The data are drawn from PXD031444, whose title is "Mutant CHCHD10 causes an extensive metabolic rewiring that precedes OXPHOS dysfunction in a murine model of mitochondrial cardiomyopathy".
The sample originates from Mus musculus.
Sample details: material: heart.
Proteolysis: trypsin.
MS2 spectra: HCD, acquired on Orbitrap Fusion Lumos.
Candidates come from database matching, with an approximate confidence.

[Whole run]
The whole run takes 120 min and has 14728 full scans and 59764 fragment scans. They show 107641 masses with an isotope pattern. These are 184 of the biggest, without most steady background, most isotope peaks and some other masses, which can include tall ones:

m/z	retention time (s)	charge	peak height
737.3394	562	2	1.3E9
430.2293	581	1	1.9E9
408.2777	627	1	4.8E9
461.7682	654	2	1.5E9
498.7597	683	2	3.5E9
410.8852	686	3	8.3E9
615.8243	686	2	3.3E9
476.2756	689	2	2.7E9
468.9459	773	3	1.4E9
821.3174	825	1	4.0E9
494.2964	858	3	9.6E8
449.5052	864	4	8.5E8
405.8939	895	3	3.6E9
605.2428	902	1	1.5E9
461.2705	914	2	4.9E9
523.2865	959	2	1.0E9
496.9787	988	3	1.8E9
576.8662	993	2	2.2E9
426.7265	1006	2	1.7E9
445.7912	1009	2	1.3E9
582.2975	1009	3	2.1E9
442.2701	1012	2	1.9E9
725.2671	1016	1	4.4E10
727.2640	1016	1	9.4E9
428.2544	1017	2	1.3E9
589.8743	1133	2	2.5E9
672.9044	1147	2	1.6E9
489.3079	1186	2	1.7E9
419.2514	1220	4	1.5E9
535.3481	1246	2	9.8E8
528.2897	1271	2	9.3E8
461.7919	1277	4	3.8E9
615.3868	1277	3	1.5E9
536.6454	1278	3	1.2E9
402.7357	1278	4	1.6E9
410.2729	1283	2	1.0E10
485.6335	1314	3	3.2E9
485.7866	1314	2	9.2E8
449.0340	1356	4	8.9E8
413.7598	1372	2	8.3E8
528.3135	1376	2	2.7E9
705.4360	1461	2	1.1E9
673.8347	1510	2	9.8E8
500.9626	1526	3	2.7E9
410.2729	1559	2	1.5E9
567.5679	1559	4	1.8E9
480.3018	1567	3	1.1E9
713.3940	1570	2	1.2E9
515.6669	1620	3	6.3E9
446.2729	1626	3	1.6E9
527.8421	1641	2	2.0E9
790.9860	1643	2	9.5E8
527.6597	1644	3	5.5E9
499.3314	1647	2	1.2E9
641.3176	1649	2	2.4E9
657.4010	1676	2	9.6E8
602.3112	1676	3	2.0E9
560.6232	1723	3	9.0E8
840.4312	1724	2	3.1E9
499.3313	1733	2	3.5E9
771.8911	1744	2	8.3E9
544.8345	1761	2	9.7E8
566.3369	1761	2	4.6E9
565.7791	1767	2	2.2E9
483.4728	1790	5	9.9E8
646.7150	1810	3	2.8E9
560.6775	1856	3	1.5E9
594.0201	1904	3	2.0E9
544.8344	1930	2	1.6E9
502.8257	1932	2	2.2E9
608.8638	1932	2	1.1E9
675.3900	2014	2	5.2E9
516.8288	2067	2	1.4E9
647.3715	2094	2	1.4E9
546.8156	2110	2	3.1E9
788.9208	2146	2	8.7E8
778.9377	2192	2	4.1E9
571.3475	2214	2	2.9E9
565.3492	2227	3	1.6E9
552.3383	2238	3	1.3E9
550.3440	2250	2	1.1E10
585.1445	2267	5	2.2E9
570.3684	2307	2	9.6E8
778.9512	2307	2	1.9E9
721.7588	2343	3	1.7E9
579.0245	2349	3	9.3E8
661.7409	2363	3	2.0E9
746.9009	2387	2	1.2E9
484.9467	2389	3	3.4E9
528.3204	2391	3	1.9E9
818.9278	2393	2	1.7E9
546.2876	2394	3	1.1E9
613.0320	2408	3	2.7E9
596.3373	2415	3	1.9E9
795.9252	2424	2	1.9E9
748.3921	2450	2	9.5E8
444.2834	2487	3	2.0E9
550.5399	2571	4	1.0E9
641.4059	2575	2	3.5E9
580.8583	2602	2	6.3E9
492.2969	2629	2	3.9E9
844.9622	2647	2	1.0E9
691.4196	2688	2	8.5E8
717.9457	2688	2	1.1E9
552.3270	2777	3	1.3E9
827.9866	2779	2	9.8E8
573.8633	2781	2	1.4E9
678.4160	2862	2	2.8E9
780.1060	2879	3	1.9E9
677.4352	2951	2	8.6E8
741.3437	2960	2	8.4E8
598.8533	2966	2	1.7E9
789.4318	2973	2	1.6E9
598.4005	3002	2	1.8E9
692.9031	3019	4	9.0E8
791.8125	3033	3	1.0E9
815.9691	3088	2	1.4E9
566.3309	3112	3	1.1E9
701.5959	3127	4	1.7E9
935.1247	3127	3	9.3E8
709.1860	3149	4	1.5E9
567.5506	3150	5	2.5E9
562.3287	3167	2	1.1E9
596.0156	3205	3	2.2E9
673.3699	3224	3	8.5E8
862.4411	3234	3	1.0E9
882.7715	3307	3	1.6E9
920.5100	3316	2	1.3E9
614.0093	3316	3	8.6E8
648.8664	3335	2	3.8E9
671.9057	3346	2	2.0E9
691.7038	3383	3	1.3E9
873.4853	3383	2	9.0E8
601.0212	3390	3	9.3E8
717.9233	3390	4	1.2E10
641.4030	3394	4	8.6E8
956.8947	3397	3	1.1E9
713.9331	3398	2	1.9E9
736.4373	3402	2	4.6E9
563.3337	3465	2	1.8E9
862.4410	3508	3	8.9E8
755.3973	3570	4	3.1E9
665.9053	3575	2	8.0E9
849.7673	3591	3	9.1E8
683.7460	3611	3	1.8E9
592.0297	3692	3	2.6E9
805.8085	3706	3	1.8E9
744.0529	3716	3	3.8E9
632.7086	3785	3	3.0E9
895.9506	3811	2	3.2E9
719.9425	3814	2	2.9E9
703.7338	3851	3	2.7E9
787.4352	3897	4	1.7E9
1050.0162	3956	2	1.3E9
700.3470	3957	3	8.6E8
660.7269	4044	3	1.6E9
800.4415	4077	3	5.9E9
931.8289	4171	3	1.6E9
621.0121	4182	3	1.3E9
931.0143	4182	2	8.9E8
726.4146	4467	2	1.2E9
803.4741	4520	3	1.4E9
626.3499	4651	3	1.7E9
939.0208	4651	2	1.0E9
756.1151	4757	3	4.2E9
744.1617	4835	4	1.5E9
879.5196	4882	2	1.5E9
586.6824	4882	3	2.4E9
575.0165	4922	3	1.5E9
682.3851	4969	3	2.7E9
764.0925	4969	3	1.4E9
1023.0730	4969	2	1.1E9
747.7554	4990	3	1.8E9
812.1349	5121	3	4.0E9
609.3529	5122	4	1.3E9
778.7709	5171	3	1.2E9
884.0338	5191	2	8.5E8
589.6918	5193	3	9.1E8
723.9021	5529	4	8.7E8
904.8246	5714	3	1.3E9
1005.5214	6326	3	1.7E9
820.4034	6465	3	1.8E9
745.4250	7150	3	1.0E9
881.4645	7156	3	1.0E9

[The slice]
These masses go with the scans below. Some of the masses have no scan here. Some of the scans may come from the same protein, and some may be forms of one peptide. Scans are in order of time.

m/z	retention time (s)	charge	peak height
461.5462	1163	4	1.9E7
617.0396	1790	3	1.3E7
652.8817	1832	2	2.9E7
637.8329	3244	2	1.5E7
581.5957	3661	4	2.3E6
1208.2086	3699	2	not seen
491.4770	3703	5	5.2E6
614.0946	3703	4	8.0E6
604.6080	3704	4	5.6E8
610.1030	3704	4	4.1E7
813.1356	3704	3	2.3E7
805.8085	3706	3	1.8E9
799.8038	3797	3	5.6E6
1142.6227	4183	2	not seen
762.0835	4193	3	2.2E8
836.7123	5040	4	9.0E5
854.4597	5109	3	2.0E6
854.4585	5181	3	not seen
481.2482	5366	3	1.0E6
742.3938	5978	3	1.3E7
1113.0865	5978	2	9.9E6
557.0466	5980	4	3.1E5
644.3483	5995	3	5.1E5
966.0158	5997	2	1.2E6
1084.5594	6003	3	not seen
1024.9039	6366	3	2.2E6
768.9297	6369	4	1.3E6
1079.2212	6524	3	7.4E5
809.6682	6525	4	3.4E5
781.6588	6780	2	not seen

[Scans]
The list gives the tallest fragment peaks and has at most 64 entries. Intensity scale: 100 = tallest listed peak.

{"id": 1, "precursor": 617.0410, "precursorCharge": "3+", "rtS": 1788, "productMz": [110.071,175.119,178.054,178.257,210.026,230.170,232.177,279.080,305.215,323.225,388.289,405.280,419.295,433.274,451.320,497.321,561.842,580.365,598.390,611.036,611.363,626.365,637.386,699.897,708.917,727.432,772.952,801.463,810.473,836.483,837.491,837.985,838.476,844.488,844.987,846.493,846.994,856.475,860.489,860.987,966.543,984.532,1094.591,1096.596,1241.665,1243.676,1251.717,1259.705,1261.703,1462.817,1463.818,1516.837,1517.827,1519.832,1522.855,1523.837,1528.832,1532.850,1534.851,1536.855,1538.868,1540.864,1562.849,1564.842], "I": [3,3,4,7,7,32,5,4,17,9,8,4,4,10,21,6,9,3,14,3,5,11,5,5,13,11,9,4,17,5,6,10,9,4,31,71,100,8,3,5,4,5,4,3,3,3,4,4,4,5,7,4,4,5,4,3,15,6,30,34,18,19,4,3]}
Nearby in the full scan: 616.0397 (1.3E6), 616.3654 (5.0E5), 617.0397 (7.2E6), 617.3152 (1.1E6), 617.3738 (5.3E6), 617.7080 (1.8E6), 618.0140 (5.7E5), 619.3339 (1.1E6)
Peaks accounted for: 305.22 is whole tag, 405.28 is a1, 433.27 is b1, 451.32 is y1, 497.32 is b3++, 561.84 is b4++, 598.39 is y2, 611.04 is precursor-H2O+++, 611.36 is precursor-NH3+++, 626.37 is b5++, 699.90 is b6++, 708.92 is y6++, 727.43 is y3, 856.48 is y4, 984.53 is y5, 1251.72 is b5
Matches:
  (tmtpro)-QK(tmtpro)QEEFK(tmtpro)	99%

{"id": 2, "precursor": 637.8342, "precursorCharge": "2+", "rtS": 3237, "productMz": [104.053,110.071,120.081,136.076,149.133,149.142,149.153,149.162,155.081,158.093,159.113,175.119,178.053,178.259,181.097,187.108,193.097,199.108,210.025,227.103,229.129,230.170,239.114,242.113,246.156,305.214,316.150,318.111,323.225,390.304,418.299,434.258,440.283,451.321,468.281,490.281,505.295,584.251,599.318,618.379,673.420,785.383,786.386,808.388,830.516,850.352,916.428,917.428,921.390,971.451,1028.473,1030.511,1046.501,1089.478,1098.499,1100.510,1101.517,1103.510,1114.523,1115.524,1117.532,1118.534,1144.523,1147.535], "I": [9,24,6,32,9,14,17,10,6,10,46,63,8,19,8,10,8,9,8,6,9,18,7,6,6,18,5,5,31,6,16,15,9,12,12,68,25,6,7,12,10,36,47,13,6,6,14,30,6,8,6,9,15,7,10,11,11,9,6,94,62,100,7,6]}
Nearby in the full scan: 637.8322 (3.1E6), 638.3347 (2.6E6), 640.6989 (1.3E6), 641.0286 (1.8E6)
Peaks accounted for: 104.05 is immonium M, 136.08 is immonium Y, 158.09 is y1-NH3, 175.12 is y1, 229.13 is y2-NH3, 246.16 is y2, 305.21 is whole tag, 318.11 is internal MAD, 440.28 is a1, 468.28 is b1, 490.28 is y4, 599.32 is b2, 785.38 is b4, 916.43 is b5
Matches:
  (tmtpro)-YMADMIAR	99%

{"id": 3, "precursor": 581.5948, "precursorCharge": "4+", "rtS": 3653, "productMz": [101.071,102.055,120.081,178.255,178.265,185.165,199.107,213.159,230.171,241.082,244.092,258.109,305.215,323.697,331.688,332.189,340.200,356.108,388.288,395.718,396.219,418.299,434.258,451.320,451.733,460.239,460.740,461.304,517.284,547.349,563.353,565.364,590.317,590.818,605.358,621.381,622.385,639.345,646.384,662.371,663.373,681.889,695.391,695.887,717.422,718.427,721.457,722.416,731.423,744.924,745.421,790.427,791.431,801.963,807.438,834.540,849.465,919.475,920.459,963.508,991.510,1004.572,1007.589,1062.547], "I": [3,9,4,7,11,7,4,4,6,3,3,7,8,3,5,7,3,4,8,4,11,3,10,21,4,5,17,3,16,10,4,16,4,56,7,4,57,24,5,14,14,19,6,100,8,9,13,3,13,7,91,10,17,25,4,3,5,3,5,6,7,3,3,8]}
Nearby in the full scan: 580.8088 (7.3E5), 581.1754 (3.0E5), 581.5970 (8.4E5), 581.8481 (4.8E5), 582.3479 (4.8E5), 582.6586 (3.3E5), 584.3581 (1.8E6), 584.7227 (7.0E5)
Peaks accounted for: 120.08 is immonium F, 185.17 is internal IV-CO, 213.16 is internal IV, 305.22 is whole tag, 451.32 is y1, 517.28 is b6++, 547.35 is y2-H2O, 565.36 is y2, 590.82 is b7++, 605.36 is y3-NH3, 622.39 is y3, 639.35 is b8++, 695.89 is b9++, 721.46 is y4, 745.42 is b10++, 801.96 is b11++, 834.54 is y5
Matches:
  VK(tmtpro)DRDDFPIVLVGNK(tmtpro)	99%

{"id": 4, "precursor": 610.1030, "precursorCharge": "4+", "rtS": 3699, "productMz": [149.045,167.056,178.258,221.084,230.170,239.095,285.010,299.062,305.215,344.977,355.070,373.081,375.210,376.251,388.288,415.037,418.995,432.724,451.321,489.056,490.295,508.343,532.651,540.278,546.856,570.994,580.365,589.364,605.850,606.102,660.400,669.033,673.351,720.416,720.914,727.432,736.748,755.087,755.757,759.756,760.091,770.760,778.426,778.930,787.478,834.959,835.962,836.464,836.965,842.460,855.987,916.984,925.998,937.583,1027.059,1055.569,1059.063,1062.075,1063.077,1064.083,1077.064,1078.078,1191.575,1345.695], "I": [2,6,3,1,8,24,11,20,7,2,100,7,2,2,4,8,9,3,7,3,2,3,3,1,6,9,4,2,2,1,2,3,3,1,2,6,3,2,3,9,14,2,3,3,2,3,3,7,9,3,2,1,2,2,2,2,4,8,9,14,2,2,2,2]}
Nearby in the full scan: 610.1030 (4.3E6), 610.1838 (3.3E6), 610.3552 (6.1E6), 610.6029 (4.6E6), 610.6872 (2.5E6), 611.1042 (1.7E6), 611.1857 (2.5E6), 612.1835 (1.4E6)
Peaks accounted for: 305.22 is whole tag, 376.25 is b1, 432.72 is y4++, 451.32 is y1, 490.30 is b2, 546.86 is b5++, 580.37 is y2, 589.36 is b3, 605.85 is precursor-NH3++++, 606.10 is precursor-NH3++++ 13C, 660.40 is b4, 673.35 is y9++, 727.43 is y3, 787.48 is b10++, 855.99 is b11++, 1345.70 is y9
Matches:
  (tmtpro)-ANVAK(tmtpro)PGLVDDFEK(tmtpro) with a sodium ion in place of a proton (+21.982 Da) (unlocalised)	40%

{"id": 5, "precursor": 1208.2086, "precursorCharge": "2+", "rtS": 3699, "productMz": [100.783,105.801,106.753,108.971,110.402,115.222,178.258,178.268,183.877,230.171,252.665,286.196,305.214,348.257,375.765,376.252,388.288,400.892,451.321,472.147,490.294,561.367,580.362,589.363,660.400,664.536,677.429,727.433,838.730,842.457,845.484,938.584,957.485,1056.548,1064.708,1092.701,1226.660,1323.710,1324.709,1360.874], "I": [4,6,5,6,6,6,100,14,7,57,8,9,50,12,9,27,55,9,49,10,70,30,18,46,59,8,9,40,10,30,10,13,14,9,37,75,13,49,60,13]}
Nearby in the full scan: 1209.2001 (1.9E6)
Peaks accounted for: 305.21 is whole tag, 348.26 is a1, 376.25 is b1, 451.32 is y1, 490.29 is b2, 561.37 is a3, 580.36 is y2, 589.36 is b3, 660.40 is b4, 727.43 is y3, 842.46 is y4, 957.49 is y5, 1056.55 is y6, 1064.71 is a5, 1092.70 is b5, 1226.66 is y8, 1323.71 is y9, 1324.71 is y9 13C
Matches:
  (tmtpro)-ANVAK(tmtpro)PGLVDDFEK(tmtpro)	99%

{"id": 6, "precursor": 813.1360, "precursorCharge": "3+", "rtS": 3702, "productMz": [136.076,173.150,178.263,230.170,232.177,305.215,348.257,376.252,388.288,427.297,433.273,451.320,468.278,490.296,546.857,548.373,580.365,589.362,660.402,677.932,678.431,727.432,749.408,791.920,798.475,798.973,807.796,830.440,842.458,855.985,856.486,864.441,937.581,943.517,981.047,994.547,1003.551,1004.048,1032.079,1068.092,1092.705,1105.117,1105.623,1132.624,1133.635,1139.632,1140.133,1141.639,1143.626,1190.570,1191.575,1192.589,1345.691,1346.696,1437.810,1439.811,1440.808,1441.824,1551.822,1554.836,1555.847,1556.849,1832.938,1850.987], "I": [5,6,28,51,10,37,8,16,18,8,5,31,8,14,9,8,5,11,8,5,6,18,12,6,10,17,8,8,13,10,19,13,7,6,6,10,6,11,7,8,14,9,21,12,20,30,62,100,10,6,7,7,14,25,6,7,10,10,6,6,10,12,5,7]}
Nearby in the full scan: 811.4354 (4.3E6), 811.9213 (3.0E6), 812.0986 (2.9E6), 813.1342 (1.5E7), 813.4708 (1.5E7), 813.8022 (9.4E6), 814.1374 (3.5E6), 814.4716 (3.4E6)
Compared with scan 5, the neutral mass is about 21.98 Da heavier. The peaks in common include that scan's b2, b3, b4, b5, y1, y2, y3 and y4. Shifted by that mass: that scan's y9 to 1345.69.
Peaks accounted for: 305.22 is whole tag, 348.26 is a1, 376.25 is b1, 451.32 is y1, 490.30 is b2, 546.86 is b5++, 580.37 is y2, 589.36 is b3, 660.40 is b4, 727.43 is y3, 798.48 is b10++, 798.97 is b10++ 13C, 842.46 is y4, 855.99 is b11++, 856.49 is b11++ 13C, 1092.71 is b5, 1345.69 is y9
Matches:
  (tmtpro)-ANVAK(tmtpro)PGLVDDFEK(tmtpro) and a sodium ion in place of a proton (+21.982 Da), position not fixed by the fragments	90%

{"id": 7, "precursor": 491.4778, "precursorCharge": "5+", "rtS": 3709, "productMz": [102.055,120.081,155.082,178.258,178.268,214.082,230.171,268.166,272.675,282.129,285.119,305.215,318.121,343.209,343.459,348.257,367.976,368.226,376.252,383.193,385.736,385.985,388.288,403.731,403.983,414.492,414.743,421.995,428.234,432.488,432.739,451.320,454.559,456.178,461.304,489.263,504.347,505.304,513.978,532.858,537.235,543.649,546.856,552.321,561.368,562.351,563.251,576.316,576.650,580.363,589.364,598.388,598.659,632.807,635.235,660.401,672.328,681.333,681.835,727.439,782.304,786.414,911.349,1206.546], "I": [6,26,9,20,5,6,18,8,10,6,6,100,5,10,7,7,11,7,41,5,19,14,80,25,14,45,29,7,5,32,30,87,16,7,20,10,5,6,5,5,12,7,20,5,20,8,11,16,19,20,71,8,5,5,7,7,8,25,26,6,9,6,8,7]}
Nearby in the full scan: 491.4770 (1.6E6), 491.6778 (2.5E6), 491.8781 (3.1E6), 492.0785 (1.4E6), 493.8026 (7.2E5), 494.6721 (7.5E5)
Against scan 5, the neutral mass is about 37.95 Da heavier. The peaks in common include that scan's b1, b3, b4, y1, y2 and y3.
Peaks accounted for: 102.06 is immonium E, 120.08 is immonium F, 268.17 is internal PGL, 305.22 is whole tag, 348.26 is a1, 376.25 is b1, 451.32 is y1, 546.86 is b5++, 561.37 is a3, 562.35 is y2-H2O, 580.36 is y2, 589.36 is b3, 598.66 is y10+++, 632.81 is y8++, 635.24 is internal PGLVDD(ca), 660.40 is b4, 672.33 is y9-H2O++, 681.33 is y9++, 681.84 is y9++ 13C, 727.44 is y3
Matches:
  (tmtpro)-ANVAK(tmtpro)PGLVDDFEK(tmtpro) with a calcium ion in place of two protons (+37.947 Da); the site is not settled	90%

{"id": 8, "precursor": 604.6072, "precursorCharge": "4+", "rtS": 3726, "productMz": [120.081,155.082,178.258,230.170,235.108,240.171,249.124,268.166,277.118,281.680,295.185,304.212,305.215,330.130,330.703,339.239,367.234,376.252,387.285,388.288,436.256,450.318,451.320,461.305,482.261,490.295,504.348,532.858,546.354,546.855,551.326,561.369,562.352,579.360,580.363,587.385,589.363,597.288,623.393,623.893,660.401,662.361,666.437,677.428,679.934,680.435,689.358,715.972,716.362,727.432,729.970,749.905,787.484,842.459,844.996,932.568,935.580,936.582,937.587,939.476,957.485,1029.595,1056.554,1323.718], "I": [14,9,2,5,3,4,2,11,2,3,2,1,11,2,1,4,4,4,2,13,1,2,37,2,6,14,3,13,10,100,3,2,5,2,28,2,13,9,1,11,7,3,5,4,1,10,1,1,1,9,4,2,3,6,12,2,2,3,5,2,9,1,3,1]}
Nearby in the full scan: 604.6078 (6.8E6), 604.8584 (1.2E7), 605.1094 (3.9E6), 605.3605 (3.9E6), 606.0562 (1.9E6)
The same neutral mass as scan 5, at another charge and at about the same time. Shared peaks include that scan's b4, y1, y2, y3, y4, y5, y6 and y9.
Peaks accounted for: 120.08 is immonium F, 155.08 is internal PG, 249.12 is internal FE-CO, 268.17 is internal PGL, 277.12 is internal FE, 281.68 is y2-H2O++, 305.22 is whole tag, 330.13 is internal VDD, 367.23 is internal PGLV, 376.25 is b1, 451.32 is y1, 482.26 is internal PGLVD, 490.30 is b2, 504.35 is internal AK(tmtpro), 546.86 is b5++, 561.37 is a3, 562.35 is y2-H2O, 580.36 is y2, 587.39 is internal K(tmtpro)PG, 589.36 is b3, 597.29 is internal PGLVDD, 623.89 is b7++, 660.40 is b4, 662.36 is y9++, 680.44 is b8++, 727.43 is y3, 729.97 is b9++, 787.48 is b10++, 842.46 is y4, 845.00 is b11++, 939.48 is y5-H2O, 957.49 is y5, 1056.55 is y6, 1323.72 is y9
Matches:
  (tmtpro)-ANVAK(tmtpro)PGLVDDFEK(tmtpro)	99%

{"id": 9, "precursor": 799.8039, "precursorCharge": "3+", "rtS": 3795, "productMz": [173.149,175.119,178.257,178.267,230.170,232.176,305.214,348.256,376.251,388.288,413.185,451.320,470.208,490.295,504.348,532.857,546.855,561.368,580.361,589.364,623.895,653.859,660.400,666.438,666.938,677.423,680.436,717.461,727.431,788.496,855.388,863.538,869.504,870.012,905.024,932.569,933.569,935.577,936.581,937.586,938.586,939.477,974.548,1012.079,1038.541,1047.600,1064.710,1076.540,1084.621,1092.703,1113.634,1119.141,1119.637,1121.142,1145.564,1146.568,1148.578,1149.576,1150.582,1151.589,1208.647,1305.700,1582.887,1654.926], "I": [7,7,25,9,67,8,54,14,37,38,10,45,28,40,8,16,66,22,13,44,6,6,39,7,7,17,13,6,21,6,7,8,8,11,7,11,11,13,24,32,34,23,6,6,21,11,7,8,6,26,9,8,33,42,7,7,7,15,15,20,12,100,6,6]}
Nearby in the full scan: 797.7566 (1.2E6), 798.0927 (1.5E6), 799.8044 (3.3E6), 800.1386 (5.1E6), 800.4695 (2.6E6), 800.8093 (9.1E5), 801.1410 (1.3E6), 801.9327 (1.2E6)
Peaks accounted for: 305.21 is whole tag, 348.26 is a1, 376.25 is b1, 451.32 is y1, 490.30 is b2, 504.35 is internal AK(tmtpro), 546.86 is b5++, 561.37 is a3, 580.36 is y2, 589.36 is b3, 623.90 is b7++, 660.40 is b4, 680.44 is b8++, 717.46 is internal NVAK(tmtpro), 727.43 is y3, 869.50 is y10++, 870.01 is y10++ 13C, 905.02 is y11++, 939.48 is y5, 1038.54 is y6, 1064.71 is a5, 1092.70 is b5, 1208.65 is y8, 1305.70 is y9
Matches:
  (tmtpro)-ANVAK(tmtpro)PGLVD(-h2o)DFEK(tmtpro)	45%
  (tmtpro)-ANVAK(tmtpro)PGLVDD(-h2o)FEK(tmtpro)	45%
Same sequence; the site is what is uncertain.

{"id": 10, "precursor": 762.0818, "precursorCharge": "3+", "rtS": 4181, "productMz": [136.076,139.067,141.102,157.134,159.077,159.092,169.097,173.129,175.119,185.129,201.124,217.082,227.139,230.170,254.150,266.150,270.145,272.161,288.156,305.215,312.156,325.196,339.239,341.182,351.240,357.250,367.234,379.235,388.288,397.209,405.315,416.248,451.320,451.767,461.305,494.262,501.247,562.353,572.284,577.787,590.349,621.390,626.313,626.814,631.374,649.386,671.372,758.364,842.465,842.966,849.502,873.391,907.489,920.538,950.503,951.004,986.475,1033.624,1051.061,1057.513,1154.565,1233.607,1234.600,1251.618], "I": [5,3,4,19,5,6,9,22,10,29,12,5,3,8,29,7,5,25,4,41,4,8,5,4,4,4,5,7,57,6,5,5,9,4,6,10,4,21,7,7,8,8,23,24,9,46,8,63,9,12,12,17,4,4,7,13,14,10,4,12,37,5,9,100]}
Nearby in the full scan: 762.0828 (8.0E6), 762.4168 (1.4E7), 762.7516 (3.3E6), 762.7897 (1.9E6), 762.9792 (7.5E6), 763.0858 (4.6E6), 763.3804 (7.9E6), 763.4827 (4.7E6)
Peaks accounted for: 136.08 is immonium Y, 141.10 is internal PA-CO, 157.13 is a2, 159.08 is internal AS, 159.09 is immonium W, 169.10 is internal PA, 173.13 is internal SL-CO, 175.12 is y1, 185.13 is b2, 201.12 is internal SL, 217.08 is internal SE, 254.15 is b3-H2O, 266.15 is internal PPA, 270.15 is internal SLS-H2O, 272.16 is b3, 288.16 is internal SLS, 305.22 is whole tag, 367.23 is b4-H2O, 379.24 is internal PPAI, 397.21 is internal PAID, 494.26 is internal PPAID, 501.25 is y3, 562.35 is internal EK(tmtpro), 572.28 is y4, 577.79 is y9++, 626.31 is y10++, 626.81 is y10++ 13C, 631.37 is internal SEK(tmtpro)-H2O, 649.39 is internal SEK(tmtpro), 758.36 is y5, 842.47 is y11++, 842.97 is y11++ 13C, 873.39 is y6, 950.50 is y13++, 951.00 is y13++ 13C, 986.48 is y7, 1033.62 is b7, 1057.51 is y8, 1154.57 is y9, 1233.61 is y10-H2O, 1234.60 is y10-NH3, 1251.62 is y10
Matches:
  LASLSEK(tmtpro)PPAIDWAYYR	99%

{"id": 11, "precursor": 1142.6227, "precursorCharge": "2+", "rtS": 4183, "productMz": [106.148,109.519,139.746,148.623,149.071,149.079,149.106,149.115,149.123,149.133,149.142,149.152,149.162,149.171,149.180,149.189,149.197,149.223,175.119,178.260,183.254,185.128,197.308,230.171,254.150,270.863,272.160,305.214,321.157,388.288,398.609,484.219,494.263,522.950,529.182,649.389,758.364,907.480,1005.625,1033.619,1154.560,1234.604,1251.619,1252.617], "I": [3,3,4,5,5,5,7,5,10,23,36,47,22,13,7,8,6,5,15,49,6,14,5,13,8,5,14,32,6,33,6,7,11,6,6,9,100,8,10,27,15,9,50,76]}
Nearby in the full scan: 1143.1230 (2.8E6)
Same neutral mass as scan 10, in a different charge state and at about the same time. Recurring here: scan 10's b2, b3, b7, y1, y5, y9 and y10.
Peaks accounted for: 175.12 is y1, 185.13 is b2, 254.15 is b3-H2O, 272.16 is b3, 305.21 is whole tag, 321.16 is y2-NH3, 484.22 is y3-NH3, 494.26 is internal PPAID, 649.39 is internal SEK(tmtpro), 758.36 is y5, 1005.63 is a7, 1033.62 is b7, 1154.56 is y9, 1234.60 is y10-NH3, 1251.62 is y10, 1252.62 is y10 13C
Matches:
  LASLSEK(tmtpro)PPAIDWAYYR	90%

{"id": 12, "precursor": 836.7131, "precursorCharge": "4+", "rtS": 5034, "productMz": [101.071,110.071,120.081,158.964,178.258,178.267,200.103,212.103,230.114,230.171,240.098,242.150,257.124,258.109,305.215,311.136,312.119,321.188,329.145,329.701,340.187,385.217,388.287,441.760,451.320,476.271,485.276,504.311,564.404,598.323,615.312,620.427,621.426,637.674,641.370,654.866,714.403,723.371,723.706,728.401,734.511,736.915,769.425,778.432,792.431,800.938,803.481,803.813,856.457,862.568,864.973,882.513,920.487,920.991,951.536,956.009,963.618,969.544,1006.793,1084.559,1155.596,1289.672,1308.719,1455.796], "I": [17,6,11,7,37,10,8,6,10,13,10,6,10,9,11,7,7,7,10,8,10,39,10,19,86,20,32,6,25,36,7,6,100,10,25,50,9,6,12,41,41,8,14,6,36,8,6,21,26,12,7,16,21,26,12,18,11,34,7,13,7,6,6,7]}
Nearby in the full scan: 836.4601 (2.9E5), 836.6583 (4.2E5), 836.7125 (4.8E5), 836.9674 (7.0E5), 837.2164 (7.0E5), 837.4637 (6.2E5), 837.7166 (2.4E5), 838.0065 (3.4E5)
Peaks accounted for: 101.07 is immonium Q, 110.07 is immonium H, 120.08 is immonium F, 200.10 is internal QA, 212.10 is internal TQ-H2O, 230.11 is internal TQ, 240.10 is internal QE-H2O, 242.15 is internal QL, 257.12 is internal QQ, 258.11 is internal QE, 305.22 is whole tag, 311.14 is internal AQE-H2O, 321.19 is b4++, 329.15 is internal AQE, 340.19 is internal PEL, 385.22 is b5++, 441.76 is b6++, 451.32 is y1, 476.27 is b7-H2O++, 485.28 is b7++, 504.31 is b3, 564.40 is y2, 598.32 is b9++, 615.31 is internal PELFQ, 621.43 is y3, 641.37 is b4, 654.87 is b10++, 728.40 is b11++, 734.51 is y4, 769.43 is b5, 792.43 is b12++, 856.46 is b13++, 862.57 is y5, 882.51 is b6, 920.49 is b14++, 920.99 is b14++ 13C, 951.54 is b7-H2O, 956.01 is b15++, 963.62 is y6, 969.54 is b7, 1084.56 is b17++, 1155.60 is b19++, 1308.72 is b10, 1455.80 is b11
Matches:
  (tmtpro)-AAGHQLSPELFQQQAQEAAATQLGLK(tmtpro)	99%

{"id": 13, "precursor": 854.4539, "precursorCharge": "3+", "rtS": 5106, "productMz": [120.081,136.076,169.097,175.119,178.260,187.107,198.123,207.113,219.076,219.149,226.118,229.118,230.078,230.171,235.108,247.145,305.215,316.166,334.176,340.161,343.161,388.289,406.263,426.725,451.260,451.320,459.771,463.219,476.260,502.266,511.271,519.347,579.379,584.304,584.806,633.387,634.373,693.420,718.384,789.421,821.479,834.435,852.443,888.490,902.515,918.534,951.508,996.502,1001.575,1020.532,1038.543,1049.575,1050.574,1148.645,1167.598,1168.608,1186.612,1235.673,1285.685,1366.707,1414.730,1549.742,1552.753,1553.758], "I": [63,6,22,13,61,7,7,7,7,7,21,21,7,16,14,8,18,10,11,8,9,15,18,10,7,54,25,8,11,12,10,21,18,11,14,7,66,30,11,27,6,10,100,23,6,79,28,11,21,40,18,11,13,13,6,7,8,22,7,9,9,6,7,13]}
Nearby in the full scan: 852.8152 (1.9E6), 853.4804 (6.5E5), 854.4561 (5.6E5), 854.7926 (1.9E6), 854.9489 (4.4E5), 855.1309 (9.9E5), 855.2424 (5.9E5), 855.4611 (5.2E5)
Peaks accounted for: 120.08 is immonium F, 169.10 is internal VS-H2O, 187.11 is internal VS, 198.12 is internal PQ-CO, 207.11 is internal SF-CO, 219.15 is internal FV-CO, 226.12 is internal PQ, 229.12 is internal ID, 235.11 is internal SF, 247.15 is internal FV, 305.22 is whole tag, 316.17 is internal VSF-H2O, 334.18 is internal VSF, 340.16 is internal PQN, 406.26 is b1, 451.26 is y5-NH3++, 451.32 is y1, 459.77 is y5++, 463.22 is internal SFVE, 519.35 is b2, 579.38 is y2, 634.37 is b3, 693.42 is y3, 821.48 is y4, 834.44 is b4-H2O, 852.44 is b4, 918.53 is y5, 951.51 is b5, 1020.53 is b6-H2O, 1038.54 is b6, 1049.58 is y6, 1050.57 is y6 13C, 1148.65 is y7, 1167.60 is b7-H2O, 1168.61 is b7-H2O 13C
Matches:
  (tmtpro)-TIDW(diox)VSFVEVMPQNQK(tmtpro)	90%

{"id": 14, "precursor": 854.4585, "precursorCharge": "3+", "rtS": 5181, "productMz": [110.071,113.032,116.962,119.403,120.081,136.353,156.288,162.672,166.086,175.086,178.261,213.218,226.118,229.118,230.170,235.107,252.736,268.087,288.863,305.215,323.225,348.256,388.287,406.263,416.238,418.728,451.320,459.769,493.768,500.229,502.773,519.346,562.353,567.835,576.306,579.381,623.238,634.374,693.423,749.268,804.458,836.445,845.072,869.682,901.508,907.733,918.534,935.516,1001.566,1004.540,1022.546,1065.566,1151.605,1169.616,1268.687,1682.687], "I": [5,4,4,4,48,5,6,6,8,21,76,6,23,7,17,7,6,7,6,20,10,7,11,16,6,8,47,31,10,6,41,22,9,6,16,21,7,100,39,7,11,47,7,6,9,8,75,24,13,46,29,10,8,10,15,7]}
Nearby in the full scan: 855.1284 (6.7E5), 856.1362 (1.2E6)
The same precursor as scan 13. A modification may sit on another residue here, which would move the fragments between the two sites. Shared peaks include that scan's b1, b2, b3, y1, y2, y3, y5 and y5++.
Peaks accounted for: 120.08 is immonium F, 226.12 is internal PQ, 229.12 is internal ID, 235.11 is internal SF, 305.22 is whole tag, 406.26 is b1, 451.32 is y1, 459.77 is y5++, 519.35 is b2, 562.35 is y2-NH3, 579.38 is y2, 634.37 is b3, 693.42 is y3, 804.46 is y4-NH3, 836.45 is b4, 901.51 is y5-NH3, 918.53 is y5, 935.52 is b5, 1001.57 is y6-CH4SO, 1004.54 is b6-H2O, 1022.55 is b6, 1065.57 is y6, 1151.61 is b7-H2O, 1169.62 is b7, 1268.69 is b8
Matches:
  (tmtpro)-TIDW(ox)VSFVEVM(ox)PQNQK(tmtpro)	90%

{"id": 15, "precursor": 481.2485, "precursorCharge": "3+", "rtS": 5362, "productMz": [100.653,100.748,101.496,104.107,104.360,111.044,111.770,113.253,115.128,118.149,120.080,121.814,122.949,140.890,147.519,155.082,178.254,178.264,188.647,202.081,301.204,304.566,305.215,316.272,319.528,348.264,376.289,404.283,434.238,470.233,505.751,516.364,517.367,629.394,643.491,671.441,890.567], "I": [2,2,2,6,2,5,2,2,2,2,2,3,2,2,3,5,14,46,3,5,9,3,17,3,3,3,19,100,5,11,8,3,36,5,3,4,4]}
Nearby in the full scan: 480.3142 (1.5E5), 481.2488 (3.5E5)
Peaks accounted for: -
Matches: unknown

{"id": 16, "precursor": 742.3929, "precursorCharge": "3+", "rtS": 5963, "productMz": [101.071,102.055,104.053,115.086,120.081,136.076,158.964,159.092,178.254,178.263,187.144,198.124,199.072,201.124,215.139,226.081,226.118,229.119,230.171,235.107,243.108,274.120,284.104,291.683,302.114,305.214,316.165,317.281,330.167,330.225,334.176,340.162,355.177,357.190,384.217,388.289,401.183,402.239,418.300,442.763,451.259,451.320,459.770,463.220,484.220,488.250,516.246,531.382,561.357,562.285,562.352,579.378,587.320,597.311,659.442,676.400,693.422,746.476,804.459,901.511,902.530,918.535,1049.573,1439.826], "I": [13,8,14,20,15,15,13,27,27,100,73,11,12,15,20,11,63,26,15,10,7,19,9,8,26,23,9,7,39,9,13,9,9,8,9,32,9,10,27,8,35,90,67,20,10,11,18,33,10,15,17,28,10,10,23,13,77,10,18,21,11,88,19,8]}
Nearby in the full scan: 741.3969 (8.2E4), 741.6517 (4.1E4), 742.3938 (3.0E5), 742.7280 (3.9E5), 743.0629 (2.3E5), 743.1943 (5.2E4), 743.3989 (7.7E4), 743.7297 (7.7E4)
Against scan 13, the neutral mass is about 336.18 Da lighter. The peaks in common include that scan's y1, y2, y3, y5, y5++ and y6.
Peaks accounted for: 101.07 is immonium Q, 102.06 is immonium E, 104.05 is immonium M, 120.08 is immonium F, 159.09 is immonium W, 187.14 is a2, 198.12 is internal PQ-CO, 201.12 is internal ID-CO, 215.14 is b2, 226.12 is internal PQ, 229.12 is internal ID, 235.11 is internal SF, 243.11 is internal QN, 274.12 is internal DW-CO, 302.11 is internal DW, 305.21 is whole tag, 316.17 is internal VSF-H2O, 330.17 is b3, 334.18 is internal VSF, 340.16 is internal PQN, 401.18 is internal DWV, 451.26 is y5-NH3++, 451.32 is y1, 459.77 is y5++, 463.22 is internal SFVE, 488.25 is a4, 516.25 is b4, 562.35 is y2-NH3, 579.38 is y2, 676.40 is y3-NH3, 693.42 is y3, 804.46 is y4-NH3, 901.51 is y5-NH3, 918.54 is y5, 1049.57 is y6
Matches:
  TIDWVSFVEVMPQNQK(tmtpro)	99%

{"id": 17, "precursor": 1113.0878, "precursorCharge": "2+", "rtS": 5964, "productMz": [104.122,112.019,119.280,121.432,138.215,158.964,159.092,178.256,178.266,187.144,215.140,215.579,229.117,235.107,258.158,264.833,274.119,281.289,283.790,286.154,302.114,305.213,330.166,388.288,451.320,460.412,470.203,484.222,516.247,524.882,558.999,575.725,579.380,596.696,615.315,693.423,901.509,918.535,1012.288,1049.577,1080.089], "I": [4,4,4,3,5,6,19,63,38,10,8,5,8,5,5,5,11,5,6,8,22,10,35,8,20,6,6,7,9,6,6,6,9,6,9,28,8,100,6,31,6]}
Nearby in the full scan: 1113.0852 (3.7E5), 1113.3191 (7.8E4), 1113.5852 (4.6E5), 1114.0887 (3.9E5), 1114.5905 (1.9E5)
Same neutral mass as scan 16, at another charge and at about the same time. Recurring here: that scan's b2, b3, b4, y1, y2, y3, y5 and y6.
Peaks accounted for: 159.09 is immonium W, 187.14 is a2, 215.14 is b2, 229.12 is internal ID, 235.11 is internal SF, 258.16 is internal WV-CO, 274.12 is internal DW-CO, 286.15 is internal WV, 302.11 is internal DW, 305.21 is whole tag, 330.17 is b3, 451.32 is y1, 516.25 is b4, 579.38 is y2, 615.32 is b5, 693.42 is y3, 901.51 is y5-NH3, 918.54 is y5, 1049.58 is y6
Matches:
  TIDWVSFVEVMPQNQK(tmtpro)	99%

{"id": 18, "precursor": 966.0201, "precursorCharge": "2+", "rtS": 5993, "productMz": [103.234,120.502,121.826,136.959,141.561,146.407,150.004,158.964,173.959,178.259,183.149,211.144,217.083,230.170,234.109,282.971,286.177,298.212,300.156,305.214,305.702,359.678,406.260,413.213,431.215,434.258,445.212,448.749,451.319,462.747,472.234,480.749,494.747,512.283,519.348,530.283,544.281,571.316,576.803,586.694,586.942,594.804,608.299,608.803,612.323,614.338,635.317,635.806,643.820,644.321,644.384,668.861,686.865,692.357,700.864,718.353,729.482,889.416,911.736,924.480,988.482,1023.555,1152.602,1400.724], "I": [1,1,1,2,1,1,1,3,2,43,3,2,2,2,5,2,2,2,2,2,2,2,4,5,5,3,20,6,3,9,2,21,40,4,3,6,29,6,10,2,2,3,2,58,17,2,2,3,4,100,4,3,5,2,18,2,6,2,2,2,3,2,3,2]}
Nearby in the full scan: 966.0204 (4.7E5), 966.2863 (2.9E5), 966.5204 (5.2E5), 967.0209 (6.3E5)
Peaks accounted for: 217.08 is y2-NH3, 234.11 is y2, 286.18 is internal ALT, 298.21 is internal ALI, 300.16 is internal VEA, 305.21 is whole tag, 406.26 is a1, 434.26 is b1, 544.28 is b7++, 571.32 is b2, 608.80 is b8++, 635.32 is b9-H2O++, 635.81 is b9-NH3++, 644.32 is b9++, 700.86 is b10++, 718.35 is b3, 889.42 is b5, 988.48 is b6, 1023.56 is b7-CH4SO, 1152.60 is b8-CH4SO, 1400.72 is b10
Matches:
  (tmtpro)-EHM(ox)GNVVEALIALTN	99%

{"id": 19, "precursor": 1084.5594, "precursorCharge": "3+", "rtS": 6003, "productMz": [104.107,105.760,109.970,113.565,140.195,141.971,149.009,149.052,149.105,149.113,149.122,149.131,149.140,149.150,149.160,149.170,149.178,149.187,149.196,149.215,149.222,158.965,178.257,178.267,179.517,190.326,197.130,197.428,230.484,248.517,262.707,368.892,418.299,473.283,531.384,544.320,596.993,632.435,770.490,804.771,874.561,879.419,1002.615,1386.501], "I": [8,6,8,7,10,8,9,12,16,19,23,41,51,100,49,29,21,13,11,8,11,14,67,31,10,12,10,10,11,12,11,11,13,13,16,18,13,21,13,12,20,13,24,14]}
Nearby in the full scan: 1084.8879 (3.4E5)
Peaks accounted for: 418.30 is b1, 473.28 is y4, 531.38 is b2, 544.32 is y5, 632.44 is b3, 770.49 is y7, 874.56 is b5, 1002.62 is b6
Matches:
  (tmtpro)-LLTLEQPQGDSMM(ox)TC(cam)EQAQLLANLAR	50%
  (tmtpro)-LLTLEQPQGDSM(ox)MTC(cam)EQAQLLANLAR	40%
Same sequence; the site is what is uncertain.

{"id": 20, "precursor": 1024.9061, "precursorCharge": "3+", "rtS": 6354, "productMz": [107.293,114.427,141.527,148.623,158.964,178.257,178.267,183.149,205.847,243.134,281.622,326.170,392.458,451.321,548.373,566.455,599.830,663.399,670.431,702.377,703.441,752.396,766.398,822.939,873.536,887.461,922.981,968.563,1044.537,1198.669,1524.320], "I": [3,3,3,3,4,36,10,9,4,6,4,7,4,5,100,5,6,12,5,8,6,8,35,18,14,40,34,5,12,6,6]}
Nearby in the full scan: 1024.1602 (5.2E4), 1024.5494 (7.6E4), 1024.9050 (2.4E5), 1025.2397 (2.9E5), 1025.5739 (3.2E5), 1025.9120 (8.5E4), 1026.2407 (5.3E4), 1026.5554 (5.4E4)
Peaks accounted for: 243.13 is internal EI, 326.17 is internal PID, 451.32 is y1, 548.37 is y2, 599.83 is b7++, 663.40 is y3, 703.44 is b3, 766.40 is b10++, 822.94 is b11++, 873.54 is y5, 887.46 is b12++, 922.98 is b13++
Matches:
  (tmtpro)-IREYFGQFGEIEAIELPIDPK(tmtpro)	99%

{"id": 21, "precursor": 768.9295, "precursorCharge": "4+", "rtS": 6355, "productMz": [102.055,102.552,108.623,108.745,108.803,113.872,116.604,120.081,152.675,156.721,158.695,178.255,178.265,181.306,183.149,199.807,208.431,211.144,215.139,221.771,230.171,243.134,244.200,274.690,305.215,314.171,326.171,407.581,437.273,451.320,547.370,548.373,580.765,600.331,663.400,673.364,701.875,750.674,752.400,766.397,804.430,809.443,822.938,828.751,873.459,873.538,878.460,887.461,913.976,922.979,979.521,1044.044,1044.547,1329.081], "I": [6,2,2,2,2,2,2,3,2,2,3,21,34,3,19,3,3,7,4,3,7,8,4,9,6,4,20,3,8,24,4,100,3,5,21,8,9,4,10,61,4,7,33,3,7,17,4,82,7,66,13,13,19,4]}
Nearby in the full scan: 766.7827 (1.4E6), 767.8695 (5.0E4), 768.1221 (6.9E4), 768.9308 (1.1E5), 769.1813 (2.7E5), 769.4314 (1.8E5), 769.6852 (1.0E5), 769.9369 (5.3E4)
The same neutral mass as scan 20, in a different charge state and at about the same time. The peaks in common include scan 20's b10++, b11++, b12++, b13++, y1, y2, y3 and y5.
Peaks accounted for: 102.06 is immonium E, 120.08 is immonium F, 183.15 is internal LP-CO, 211.14 is internal LP, 215.14 is internal EI-CO, 243.13 is internal EI, 274.69 is y2++, 305.22 is whole tag, 314.17 is internal IEA, 326.17 is internal PID, 437.27 is y5++, 451.32 is y1, 548.37 is y2, 663.40 is y3, 673.36 is b8++, 701.88 is b9++, 766.40 is b10++, 822.94 is b11++, 873.54 is y5, 878.46 is b12-H2O++, 887.46 is b12++, 913.98 is b13-H2O++, 922.98 is b13++, 979.52 is b14++, 1044.04 is b15++, 1044.55 is b15++ 13C
Matches:
  (tmtpro)-IREYFGQFGEIEAIELPIDPK(tmtpro)	99%

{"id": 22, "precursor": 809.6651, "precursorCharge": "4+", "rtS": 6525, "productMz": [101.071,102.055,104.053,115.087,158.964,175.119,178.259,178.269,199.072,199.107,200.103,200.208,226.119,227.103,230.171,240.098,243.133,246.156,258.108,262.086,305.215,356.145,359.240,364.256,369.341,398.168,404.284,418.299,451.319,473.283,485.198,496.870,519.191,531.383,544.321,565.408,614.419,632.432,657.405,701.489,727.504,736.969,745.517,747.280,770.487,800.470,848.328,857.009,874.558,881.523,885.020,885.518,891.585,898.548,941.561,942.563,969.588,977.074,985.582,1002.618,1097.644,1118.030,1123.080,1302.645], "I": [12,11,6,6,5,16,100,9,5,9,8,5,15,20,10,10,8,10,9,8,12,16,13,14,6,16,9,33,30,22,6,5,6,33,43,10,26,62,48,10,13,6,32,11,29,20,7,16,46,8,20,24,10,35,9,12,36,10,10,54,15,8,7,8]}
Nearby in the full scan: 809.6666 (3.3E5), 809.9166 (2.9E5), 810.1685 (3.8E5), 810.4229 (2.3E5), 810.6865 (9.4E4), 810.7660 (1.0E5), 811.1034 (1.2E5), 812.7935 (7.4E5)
Peaks accounted for: 101.07 is immonium Q, 102.06 is immonium E, 104.05 is immonium M, 175.12 is y1, 200.10 is internal QA, 226.12 is internal QP, 240.10 is internal EQ-H2O, 243.13 is internal LE, 246.16 is y2, 258.11 is internal EQ, 262.09 is internal TC(cam), 305.22 is whole tag, 359.24 is y3, 398.17 is internal PQGD, 418.30 is b1, 473.28 is y4, 485.20 is internal PQGDS, 519.19 is internal TC(cam)EQ, 531.38 is b2, 544.32 is y5, 614.42 is b3-H2O, 632.43 is b3, 657.41 is y6, 727.50 is b4-H2O, 745.52 is b4, 770.49 is y7, 874.56 is b5, 881.52 is y8-NH3, 898.55 is y8, 969.59 is y9, 985.58 is b6-NH3, 1002.62 is b6, 1097.64 is y10
Matches:
  (tmtpro)-LLTLEQPQGDSMMTC(cam)EQAQLLANLAR	99%

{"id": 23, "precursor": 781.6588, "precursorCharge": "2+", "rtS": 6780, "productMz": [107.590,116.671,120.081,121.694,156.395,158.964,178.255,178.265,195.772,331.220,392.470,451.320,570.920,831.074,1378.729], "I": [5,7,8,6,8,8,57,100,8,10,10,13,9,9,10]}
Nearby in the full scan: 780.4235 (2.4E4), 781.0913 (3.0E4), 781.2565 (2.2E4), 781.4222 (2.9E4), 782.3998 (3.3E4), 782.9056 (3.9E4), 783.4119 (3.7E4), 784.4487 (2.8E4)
Peaks accounted for: -
Matches: no confident match

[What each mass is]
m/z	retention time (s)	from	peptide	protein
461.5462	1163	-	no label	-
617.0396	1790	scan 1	(tmtpro)-QK(tmtpro)QEEFK(tmtpro)	Eif5b
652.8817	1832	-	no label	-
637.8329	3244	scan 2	(tmtpro)-YMADMIAR	Cmbl
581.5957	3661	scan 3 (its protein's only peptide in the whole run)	VK(tmtpro)DRDDFPIVLVGNK(tmtpro)	Rras (rests on one peptide)
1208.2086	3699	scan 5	(tmtpro)-ANVAK(tmtpro)PGLVDDFEK(tmtpro)	Atp5pd
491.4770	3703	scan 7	(tmtpro)-ANVAK(tmtpro)PGLVDDFEK(tmtpro) with a calcium ion in place of two protons (+37.947 Da) (unlocalised)	Atp5pd
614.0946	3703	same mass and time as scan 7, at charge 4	(tmtpro)-ANVAK(tmtpro)PGLVDDFEK(tmtpro) + a calcium ion in place of two protons (+37.947 Da) (site open)	Atp5pd
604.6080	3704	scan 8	(tmtpro)-ANVAK(tmtpro)PGLVDDFEK(tmtpro)	Atp5pd
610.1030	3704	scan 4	(tmtpro)-ANVAK(tmtpro)PGLVDDFEK(tmtpro) plus a sodium ion in place of a proton (+21.982 Da), site not determined (only a guess)	Atp5pd, if the peptide is right
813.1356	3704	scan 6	(tmtpro)-ANVAK(tmtpro)PGLVDDFEK(tmtpro) + a sodium ion in place of a proton (+21.982 Da) (site open)	Atp5pd
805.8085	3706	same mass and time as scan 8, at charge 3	(tmtpro)-ANVAK(tmtpro)PGLVDDFEK(tmtpro)	Atp5pd
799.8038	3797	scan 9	(tmtpro)-ANVAK(tmtpro)PGLVD(-h2o)DFEK(tmtpro) (site uncertain)	Atp5pd
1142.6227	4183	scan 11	LASLSEK(tmtpro)PPAIDWAYYR	Atp5pd
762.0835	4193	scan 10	LASLSEK(tmtpro)PPAIDWAYYR	Atp5pd
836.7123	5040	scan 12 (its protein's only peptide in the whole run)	(tmtpro)-AAGHQLSPELFQQQAQEAAATQLGLK(tmtpro)	Ppox (rests on one peptide)
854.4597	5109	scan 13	(tmtpro)-TIDW(diox)VSFVEVMPQNQK(tmtpro)	Atp5pd
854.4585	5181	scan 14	(tmtpro)-TIDW(ox)VSFVEVM(ox)PQNQK(tmtpro)	Atp5pd
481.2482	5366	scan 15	no label	-
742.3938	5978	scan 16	TIDWVSFVEVMPQNQK(tmtpro)	Atp5pd
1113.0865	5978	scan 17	TIDWVSFVEVMPQNQK(tmtpro)	Atp5pd
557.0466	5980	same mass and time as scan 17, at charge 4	TIDWVSFVEVMPQNQK(tmtpro)	Atp5pd
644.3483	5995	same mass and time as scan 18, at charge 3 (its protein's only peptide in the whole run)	(tmtpro)-EHM(ox)GNVVEALIALTN	Hypk (rests on one peptide)
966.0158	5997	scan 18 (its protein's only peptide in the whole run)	(tmtpro)-EHM(ox)GNVVEALIALTN	Hypk (rests on one peptide)
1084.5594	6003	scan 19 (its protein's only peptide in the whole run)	(tmtpro)-LLTLEQPQGDSMM(ox)TC(cam)EQAQLLANLAR (site uncertain)	Comtd1 (rests on one peptide)
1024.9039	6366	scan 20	(tmtpro)-IREYFGQFGEIEAIELPIDPK(tmtpro)	Hnrnpab
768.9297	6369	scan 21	(tmtpro)-IREYFGQFGEIEAIELPIDPK(tmtpro)	Hnrnpab
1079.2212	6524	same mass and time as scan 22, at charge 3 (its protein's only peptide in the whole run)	(tmtpro)-LLTLEQPQGDSMMTC(cam)EQAQLLANLAR	Comtd1 (rests on one peptide)
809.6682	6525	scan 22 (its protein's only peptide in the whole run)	(tmtpro)-LLTLEQPQGDSMMTC(cam)EQAQLLANLAR	Comtd1 (rests on one peptide)
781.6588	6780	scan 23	no label	-

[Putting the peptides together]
- Scans 5, 6, 7, 8, 9, 10, 11, 13, 14, 16 and 17: 3 peptides of ATP synthase peripheral stalk subunit d, mitochondrial (Atp5pd, Q9DCX2). These scans cover residues 10-25 and 42-72 of its 161 residues. Scan 4 may belong here too.